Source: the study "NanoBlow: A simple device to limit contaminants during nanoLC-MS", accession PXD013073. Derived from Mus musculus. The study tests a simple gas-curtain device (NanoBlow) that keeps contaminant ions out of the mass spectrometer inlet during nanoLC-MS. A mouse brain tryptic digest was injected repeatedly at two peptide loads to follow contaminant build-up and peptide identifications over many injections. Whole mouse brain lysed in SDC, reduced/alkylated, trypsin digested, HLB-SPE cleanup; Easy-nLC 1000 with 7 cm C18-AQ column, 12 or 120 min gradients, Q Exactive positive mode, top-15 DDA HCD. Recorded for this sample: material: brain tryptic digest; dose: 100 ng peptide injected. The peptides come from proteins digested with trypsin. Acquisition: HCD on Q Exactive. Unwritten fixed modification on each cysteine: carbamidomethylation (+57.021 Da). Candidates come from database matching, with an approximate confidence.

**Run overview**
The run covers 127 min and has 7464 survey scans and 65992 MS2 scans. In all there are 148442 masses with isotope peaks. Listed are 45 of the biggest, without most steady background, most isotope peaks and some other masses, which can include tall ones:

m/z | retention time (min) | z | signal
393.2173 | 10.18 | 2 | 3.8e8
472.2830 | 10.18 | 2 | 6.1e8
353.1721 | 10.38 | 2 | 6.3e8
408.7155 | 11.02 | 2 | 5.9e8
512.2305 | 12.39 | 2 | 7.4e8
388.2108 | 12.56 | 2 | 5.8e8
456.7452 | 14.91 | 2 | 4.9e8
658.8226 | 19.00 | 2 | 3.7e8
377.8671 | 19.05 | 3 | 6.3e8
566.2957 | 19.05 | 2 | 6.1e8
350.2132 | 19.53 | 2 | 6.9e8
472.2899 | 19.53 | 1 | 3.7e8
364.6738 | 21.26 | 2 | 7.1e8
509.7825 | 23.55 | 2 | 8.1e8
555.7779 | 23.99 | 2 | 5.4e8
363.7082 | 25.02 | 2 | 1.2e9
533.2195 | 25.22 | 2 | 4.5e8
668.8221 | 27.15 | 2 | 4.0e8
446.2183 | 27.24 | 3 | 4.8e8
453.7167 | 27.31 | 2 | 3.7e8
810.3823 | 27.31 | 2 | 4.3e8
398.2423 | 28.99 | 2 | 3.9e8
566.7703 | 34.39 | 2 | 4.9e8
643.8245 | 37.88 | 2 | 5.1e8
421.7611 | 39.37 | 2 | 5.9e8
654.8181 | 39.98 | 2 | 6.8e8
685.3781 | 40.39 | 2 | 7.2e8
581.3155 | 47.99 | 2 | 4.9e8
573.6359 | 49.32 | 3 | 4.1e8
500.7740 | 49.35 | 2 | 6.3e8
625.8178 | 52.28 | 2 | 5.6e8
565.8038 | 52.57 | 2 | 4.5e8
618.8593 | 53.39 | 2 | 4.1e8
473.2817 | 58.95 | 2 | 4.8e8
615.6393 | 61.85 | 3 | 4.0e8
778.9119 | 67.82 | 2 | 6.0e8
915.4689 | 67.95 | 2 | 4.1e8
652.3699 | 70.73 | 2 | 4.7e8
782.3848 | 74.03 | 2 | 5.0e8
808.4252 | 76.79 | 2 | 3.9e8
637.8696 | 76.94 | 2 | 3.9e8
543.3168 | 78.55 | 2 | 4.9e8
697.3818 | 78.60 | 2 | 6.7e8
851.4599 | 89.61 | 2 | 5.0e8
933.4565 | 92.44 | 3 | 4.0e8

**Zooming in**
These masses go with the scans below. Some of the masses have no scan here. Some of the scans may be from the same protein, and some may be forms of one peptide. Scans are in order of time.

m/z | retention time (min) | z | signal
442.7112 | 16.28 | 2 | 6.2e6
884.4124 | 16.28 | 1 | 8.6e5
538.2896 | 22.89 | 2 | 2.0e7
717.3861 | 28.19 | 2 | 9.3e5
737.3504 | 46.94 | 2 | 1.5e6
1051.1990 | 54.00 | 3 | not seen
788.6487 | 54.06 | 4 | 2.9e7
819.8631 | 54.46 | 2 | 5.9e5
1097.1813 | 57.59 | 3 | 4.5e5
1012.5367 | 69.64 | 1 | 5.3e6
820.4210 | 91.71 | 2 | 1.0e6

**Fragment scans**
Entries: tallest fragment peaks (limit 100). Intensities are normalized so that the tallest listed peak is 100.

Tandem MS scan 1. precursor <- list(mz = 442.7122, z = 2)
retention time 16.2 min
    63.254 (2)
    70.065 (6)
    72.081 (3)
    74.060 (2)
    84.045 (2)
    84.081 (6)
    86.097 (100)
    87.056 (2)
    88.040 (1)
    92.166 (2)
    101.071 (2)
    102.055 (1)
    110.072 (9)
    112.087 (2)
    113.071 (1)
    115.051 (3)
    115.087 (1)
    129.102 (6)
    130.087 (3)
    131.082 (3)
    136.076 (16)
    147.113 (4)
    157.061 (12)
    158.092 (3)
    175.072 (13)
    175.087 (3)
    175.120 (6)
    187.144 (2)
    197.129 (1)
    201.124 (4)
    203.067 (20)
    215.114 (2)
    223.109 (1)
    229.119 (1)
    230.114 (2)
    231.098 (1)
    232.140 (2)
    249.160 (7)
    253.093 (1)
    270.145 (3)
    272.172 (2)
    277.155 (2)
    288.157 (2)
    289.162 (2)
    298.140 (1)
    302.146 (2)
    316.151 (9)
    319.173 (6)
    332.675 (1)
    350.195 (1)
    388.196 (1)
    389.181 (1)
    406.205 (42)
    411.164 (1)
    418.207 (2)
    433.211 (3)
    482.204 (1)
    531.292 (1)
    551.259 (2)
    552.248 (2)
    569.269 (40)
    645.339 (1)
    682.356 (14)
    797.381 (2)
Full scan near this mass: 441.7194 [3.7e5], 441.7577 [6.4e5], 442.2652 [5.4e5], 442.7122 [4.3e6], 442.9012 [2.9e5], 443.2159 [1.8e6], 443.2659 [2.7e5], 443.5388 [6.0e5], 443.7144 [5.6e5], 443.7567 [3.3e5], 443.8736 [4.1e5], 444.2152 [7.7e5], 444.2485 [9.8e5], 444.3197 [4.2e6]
Best candidate: SDLYSSGR, 99%
Source protein: RNA-binding motif protein, X chromosome (Rbmx, Q9WV02) (or a close relative)
Peaks accounted for:
86.10,imm L/I
406.21,y4
569.27,y5
203.07,b2
136.08,imm Y
682.36,y6
175.07,a2
316.15,b3
249.16,int(LY-28)
319.17,y3
175.12,y1
201.12,int(DL-28)
158.09,y1-17
277.16,int(LY)
112.09,imm R-17
232.14,y2
215.11,y2-17
551.26,y5-18
552.25,y5-17
288.16,a3
302.15,y3-17
797.38,y7
389.18,y4-17
88.04,imm D
298.14,b3-18
388.20,y4-18
332.68,y6-18^2
229.12,int(DL)

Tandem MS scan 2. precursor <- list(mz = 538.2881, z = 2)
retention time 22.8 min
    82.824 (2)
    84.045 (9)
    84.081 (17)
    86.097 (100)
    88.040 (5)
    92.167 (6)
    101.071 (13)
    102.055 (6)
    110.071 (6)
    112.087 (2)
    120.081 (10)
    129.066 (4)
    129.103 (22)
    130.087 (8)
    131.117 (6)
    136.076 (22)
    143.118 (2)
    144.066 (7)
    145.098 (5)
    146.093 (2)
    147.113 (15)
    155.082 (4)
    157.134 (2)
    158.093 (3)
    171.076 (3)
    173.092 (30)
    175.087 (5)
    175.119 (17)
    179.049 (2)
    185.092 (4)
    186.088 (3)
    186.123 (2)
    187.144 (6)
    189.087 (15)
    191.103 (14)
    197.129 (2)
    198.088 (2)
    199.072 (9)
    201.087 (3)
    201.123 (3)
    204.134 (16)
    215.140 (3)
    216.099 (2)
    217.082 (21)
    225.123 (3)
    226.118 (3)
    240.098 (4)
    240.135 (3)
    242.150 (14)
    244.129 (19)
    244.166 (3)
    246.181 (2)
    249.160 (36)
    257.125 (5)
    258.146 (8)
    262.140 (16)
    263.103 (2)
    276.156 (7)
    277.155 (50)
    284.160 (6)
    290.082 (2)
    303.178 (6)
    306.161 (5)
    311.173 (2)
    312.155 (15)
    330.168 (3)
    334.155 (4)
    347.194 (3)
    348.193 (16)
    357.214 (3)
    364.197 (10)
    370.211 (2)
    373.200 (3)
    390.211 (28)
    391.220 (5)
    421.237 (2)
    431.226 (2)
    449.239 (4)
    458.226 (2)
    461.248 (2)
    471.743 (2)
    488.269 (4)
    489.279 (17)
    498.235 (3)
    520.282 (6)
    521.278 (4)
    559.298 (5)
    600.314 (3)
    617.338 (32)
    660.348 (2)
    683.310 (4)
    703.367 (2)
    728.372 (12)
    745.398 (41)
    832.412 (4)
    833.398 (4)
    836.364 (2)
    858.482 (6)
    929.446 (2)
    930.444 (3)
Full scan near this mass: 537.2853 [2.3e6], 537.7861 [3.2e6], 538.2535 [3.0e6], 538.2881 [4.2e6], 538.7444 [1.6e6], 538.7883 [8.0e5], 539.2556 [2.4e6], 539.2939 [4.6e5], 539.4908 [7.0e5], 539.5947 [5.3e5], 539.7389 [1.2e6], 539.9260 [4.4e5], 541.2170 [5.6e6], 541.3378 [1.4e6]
Best candidate: DTIQQVSQR picked at isotope +1, 90%
Peaks accounted for:
86.10,imm L/I
745.40,y6
617.34,y5
390.21,y3
217.08,b2
489.28,y4
175.12,y1
312.16,b3-18
189.09,a2
101.07,imm Q
728.37,y6-17
364.20,y6-18^2
84.05,imm Q-17
199.07,b2-18
858.48,y7
303.18,y2
88.04,a1
600.31,y5-17
158.09,y1-17
373.20,y6^2
330.17,b3
458.23,b4
112.09,imm R-17
370.21,int(IQQ)
Probable co-eluting peptide: SLFTSM[+15.9949]FVK, 2+, precursor 538.28. Ions: y1 147.11, b2 201.12, y2 246.18, b3 348.19, b4 449.24, b6 683.31, b8 929.45

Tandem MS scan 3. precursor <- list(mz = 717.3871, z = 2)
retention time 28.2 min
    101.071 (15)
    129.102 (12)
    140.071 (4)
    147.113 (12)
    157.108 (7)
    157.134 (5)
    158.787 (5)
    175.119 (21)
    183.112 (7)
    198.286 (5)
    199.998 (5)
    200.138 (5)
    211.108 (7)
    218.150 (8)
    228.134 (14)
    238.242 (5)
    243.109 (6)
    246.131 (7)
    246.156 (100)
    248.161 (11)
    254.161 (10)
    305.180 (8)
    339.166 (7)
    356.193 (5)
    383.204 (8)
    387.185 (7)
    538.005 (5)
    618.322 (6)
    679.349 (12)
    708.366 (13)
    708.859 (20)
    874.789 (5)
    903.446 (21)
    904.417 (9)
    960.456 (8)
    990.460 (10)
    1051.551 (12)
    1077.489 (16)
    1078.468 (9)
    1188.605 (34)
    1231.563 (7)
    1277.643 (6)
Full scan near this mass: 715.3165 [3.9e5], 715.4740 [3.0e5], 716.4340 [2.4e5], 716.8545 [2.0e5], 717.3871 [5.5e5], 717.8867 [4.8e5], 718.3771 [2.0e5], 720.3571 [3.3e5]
Best candidate: RPEPAQPPISDAR, 99%
Source protein: Actin-binding protein WASF3 (Wasf3, Q8VHI6)
Peaks accounted for:
246.16,y2
1188.61,b11
175.12,y1
708.86,precursor-17^2
101.07,imm Q
708.37,precursor-18^2
1051.55,y10
679.35,b6
254.16,b2
383.20,b3
387.19,int(ISDA)
157.11,y1-18
1277.64,y12

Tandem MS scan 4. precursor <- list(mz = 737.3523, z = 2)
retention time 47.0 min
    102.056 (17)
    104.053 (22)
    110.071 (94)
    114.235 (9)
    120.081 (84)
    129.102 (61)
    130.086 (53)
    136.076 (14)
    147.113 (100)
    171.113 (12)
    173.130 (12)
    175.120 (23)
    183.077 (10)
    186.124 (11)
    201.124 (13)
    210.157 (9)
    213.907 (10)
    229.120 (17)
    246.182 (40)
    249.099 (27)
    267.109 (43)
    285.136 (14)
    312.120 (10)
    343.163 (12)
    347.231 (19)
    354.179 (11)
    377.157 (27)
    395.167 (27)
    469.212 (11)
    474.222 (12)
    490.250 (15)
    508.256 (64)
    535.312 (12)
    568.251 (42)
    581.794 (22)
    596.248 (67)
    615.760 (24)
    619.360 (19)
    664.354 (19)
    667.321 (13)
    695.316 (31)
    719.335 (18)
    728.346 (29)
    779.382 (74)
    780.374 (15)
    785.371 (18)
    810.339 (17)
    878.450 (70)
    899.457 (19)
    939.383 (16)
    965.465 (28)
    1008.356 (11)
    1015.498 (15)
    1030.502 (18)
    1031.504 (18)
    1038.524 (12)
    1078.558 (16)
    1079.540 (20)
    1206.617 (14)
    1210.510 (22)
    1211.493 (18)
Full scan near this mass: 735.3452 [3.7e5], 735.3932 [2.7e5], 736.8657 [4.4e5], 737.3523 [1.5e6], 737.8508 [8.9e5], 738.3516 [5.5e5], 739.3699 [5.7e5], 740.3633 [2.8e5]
Best candidate: [-17.0265]-QAEFHVDESTTVK, 99%
Source protein: Alpha-1-antitrypsin 1-5 (Serpina1e, Q00898)
Peaks accounted for:
147.11,y1
110.07,imm H
120.08,imm F
779.38,y7
878.45,y8
596.25,b5
508.26,y9^2
129.10,y1-18
130.09,y1-17
568.25,a5
246.18,y2
695.32,b6
728.35,precursor-18^2
581.79,y10^2
1210.51,b11-18
347.23,y3
664.35,y6
1211.49,b11-17
102.06,imm E
810.34,b7
939.38,b8
1015.50,y9
285.14,int(FH)
667.32,a6
201.12,int(TV)
535.31,y5
173.13,int(TV-28)
312.12,b3
183.08,b2
Probable co-eluting peptide: EHQISSGDFPSLR, 2+, precursor 736.86. Ions: y1 175.12, b2 267.11, b3 395.17, y5 619.36, y9 965.47, y10 1078.56, y11 1206.62

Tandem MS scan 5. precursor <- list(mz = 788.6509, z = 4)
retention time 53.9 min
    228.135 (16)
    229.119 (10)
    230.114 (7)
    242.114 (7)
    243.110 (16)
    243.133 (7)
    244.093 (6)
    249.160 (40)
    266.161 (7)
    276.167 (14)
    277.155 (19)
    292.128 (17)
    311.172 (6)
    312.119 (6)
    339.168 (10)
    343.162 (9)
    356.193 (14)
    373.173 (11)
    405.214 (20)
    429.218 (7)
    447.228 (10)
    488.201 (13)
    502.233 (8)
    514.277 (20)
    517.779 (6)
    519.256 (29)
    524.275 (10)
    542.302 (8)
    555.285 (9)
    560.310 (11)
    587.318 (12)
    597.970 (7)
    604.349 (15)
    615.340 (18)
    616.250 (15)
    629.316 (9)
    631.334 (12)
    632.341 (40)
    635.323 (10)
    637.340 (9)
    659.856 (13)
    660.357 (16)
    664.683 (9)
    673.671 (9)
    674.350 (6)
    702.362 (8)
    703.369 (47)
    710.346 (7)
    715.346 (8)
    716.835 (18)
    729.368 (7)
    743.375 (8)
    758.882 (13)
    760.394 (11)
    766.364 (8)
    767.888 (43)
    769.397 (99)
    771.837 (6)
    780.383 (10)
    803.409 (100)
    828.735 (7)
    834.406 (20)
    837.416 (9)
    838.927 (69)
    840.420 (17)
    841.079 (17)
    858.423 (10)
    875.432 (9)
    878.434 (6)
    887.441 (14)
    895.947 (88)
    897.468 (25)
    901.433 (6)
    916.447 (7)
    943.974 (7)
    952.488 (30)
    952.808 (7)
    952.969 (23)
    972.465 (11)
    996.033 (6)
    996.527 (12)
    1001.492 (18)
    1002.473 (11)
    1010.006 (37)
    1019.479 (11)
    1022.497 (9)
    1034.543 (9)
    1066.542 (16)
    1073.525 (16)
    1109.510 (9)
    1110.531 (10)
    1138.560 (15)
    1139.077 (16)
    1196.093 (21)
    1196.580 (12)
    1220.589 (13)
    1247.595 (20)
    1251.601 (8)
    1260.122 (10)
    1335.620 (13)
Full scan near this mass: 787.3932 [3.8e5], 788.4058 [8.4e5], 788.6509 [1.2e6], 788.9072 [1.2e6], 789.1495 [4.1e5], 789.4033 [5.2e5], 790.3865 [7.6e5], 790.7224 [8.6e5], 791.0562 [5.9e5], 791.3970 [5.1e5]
Best candidate: IYQNIQDGSLDLNAAESGVQHKPSAPQGGR picked at isotope +1, 90%
Source protein: Ras-related protein Rab-14 (Rab14, Q91V41)
Peaks accounted for:
803.41,y16^2
769.40,y8
895.95,y18^2
838.93,y17^2
703.37,y14^2
767.89,y15^2
249.16,a2
632.34,b5
1010.01,y20^2
952.49,y19^2
519.26,b4
1196.09,y24^2
405.21,b3
514.28,y5
1247.60,b11
277.16,b2
1001.49,y20-17^2
840.42,y25^3
292.13,int(YQ)
243.11,int(QN)
1066.54,y21^2
228.14,int(NI)
660.36,y13^2 isotope
1138.56,y23^2
604.35,a5
887.44,y18-17^2
356.19,int(QNI)
659.86,y13^2
758.88,y15-18^2
631.33,y12^2
373.17,int(DGSL)
1002.47,b9-17
1019.48,b9
760.39,b6
635.32,y19^3
1260.12,y25^2
229.12,int(LD)
673.67,y20^3
1034.54,y10
343.16,int(DLN)
875.43,b7
502.23,b4-17
743.38,b6-17
1251.60,y25-17^2
943.97,y19-17^2
266.16,int(HK)
244.09,int(QD)
517.78,y10^2

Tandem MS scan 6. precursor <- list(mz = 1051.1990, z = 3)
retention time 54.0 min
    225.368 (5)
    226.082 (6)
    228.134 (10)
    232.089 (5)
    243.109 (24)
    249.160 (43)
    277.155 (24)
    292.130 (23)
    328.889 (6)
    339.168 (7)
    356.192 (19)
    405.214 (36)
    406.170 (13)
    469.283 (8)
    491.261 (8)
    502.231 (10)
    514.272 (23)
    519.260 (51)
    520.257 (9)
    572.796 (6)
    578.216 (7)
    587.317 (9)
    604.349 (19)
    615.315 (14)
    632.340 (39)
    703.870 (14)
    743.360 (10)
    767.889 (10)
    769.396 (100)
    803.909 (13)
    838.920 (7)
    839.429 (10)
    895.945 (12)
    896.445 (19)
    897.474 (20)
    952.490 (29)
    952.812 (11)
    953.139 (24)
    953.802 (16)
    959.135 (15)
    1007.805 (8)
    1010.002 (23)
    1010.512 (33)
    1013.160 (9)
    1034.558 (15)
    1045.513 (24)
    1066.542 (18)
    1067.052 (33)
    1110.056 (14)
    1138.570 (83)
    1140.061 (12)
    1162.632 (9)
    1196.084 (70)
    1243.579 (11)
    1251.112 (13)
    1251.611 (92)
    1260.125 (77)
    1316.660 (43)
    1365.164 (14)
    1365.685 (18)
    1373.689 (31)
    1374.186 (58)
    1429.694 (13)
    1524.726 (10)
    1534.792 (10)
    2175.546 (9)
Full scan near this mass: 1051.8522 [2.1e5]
Best candidate: IYQNIQDGSLDLNAAESGVQHKPSAPQGGR picked at isotope +1, 90%
Source protein: Ras-related protein Rab-14 (Rab14, Q91V41)
Peaks accounted for:
769.40,y8
1251.61,y25-17^2
1138.57,y23^2
1260.13,y25^2
1196.08,y24^2
1374.19,y27^2 isotope
519.26,b4
1316.66,y26^2
249.16,a2
632.34,b5
405.21,b3
1067.05,y21^2 isotope
1010.51,y20^2 isotope
1373.69,y27^2
952.49,y19^2
243.11,int(QN)
277.16,b2
514.27,y5
292.13,int(YQ)
1010.00,y20^2
604.35,a5
356.19,int(QNI)
896.45,y18^2 isotope
1066.54,y21^2
1034.56,y10
615.32,b5-17
1110.06,y22^2
1365.16,y27-17^2
406.17,int(YQN)
1251.11,y25-18^2
895.95,y18^2
839.43,y17^2 isotope
502.23,b4-17
228.13,int(NI)
767.89,y15^2
1534.79,y15
743.36,b6-17
1013.16,y29^3
491.26,a4
838.92,y17^2
572.80,y11-18^2

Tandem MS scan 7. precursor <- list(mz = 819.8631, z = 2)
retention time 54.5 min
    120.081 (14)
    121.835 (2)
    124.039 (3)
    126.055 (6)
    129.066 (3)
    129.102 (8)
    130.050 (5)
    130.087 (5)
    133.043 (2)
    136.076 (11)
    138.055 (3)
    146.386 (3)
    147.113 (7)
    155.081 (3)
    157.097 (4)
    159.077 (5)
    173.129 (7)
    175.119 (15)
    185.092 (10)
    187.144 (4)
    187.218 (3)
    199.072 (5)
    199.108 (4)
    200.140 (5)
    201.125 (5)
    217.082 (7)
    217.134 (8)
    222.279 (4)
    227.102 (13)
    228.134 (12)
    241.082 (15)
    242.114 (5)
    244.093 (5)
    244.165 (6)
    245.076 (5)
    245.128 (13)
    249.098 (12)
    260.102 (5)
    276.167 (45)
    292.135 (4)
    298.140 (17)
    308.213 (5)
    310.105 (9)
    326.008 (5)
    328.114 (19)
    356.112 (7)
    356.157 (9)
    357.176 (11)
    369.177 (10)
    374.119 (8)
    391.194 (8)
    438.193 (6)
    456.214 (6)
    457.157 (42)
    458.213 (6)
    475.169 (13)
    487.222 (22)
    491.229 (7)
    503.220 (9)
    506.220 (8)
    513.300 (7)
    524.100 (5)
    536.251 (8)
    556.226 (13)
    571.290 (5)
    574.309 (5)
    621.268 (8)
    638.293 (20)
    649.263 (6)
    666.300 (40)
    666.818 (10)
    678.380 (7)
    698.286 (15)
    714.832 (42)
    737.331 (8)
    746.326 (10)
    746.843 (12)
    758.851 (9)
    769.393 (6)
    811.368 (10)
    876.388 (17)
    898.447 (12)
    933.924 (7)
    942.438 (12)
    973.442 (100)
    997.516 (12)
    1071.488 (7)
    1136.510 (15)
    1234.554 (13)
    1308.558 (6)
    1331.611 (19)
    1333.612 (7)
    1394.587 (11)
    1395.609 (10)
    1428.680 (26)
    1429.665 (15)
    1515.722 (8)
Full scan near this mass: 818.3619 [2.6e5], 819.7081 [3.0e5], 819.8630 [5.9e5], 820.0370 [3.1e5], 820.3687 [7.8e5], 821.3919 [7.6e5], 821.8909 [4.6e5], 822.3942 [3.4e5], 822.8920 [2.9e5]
Best candidate: FPSGNYPPCLDDTR, 99%
Source protein: Glutathione S-transferase LANCL1 (Lancl1, O89112)
Peaks accounted for:
973.44,y8
276.17,y2
487.22,y8^2
876.39,y7
1136.51,y9
175.12,y1
698.29,int(PPCLDD)
120.08,imm F
245.13,b2
136.08,imm Y
1394.59,y12
746.33,y13^2
356.16,int(PSGN)
503.22,b5
217.13,a2
391.19,y3
737.33,y13-18^2
506.22,y4
649.26,b6-17
242.11,int(PSG)
133.04,imm C(cam)

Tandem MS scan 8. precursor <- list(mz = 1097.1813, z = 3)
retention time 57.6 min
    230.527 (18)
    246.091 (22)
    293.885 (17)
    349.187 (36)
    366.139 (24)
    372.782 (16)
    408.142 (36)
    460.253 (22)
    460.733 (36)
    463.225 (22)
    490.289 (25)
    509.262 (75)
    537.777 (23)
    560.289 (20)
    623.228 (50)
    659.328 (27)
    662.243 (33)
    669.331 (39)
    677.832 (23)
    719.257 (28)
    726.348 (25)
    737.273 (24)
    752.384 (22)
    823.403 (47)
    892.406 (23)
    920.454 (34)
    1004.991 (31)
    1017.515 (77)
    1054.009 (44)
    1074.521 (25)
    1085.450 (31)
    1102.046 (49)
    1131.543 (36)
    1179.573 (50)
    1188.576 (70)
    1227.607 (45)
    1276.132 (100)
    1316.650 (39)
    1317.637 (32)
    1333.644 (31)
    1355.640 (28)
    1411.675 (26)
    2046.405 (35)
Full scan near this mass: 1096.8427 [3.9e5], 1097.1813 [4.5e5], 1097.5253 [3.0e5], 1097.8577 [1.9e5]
Best candidate: not identified

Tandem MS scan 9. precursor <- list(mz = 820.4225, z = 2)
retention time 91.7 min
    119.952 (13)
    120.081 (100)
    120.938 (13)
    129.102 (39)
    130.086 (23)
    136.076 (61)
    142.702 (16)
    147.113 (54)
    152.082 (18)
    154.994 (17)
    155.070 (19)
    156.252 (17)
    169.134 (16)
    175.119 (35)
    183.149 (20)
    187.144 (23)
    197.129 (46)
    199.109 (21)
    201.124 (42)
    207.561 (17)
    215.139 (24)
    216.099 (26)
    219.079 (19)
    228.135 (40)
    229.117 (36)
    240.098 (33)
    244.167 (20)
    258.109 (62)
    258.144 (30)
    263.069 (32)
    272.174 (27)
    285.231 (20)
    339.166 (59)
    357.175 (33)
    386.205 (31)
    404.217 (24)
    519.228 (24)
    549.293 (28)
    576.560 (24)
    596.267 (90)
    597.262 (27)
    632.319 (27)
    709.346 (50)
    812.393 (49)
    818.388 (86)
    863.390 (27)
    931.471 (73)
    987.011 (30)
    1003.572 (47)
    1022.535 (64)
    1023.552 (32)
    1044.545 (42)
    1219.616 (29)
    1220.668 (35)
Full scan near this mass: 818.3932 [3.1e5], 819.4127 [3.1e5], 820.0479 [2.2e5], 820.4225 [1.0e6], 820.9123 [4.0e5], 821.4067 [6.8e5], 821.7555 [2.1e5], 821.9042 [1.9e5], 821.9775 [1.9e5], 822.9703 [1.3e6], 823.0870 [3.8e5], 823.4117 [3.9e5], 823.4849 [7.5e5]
Best candidate: [-17.0265]-QQVQELLGELDEQK, 99%
Source protein: Epidermal growth factor receptor substrate 15 (Eps15, P42567)
Peaks accounted for:
596.27,b5
818.39,y7
931.47,y8
339.17,b3
147.11,y1
709.35,b6
1044.55,y9
129.10,y1-18
357.18,int(VQE)
240.10,b2
386.21,y3-18
258.14,y2-17
632.32,y5
404.22,y3
130.09,y1-17

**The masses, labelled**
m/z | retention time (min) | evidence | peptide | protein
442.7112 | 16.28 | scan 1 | SDLYSSGR | Rbmx (or a close relative)
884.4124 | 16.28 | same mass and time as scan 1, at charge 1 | SDLYSSGR | Rbmx (or a close relative)
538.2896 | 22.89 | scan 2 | DTIQQVSQR picked at isotope +1 | -
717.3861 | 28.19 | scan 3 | RPEPAQPPISDAR | Wasf3
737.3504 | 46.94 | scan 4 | [-17.0265]-QAEFHVDESTTVK | Serpina1e
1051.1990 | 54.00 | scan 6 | IYQNIQDGSLDLNAAESGVQHKPSAPQGGR picked at isotope +1 | Rab14
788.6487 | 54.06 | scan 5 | IYQNIQDGSLDLNAAESGVQHKPSAPQGGR picked at isotope +1 | Rab14
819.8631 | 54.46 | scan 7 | FPSGNYPPCLDDTR | Lancl1
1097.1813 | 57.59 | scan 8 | unknown | -
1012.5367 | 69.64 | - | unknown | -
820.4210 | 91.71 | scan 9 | [-17.0265]-QQVQELLGELDEQK | Eps15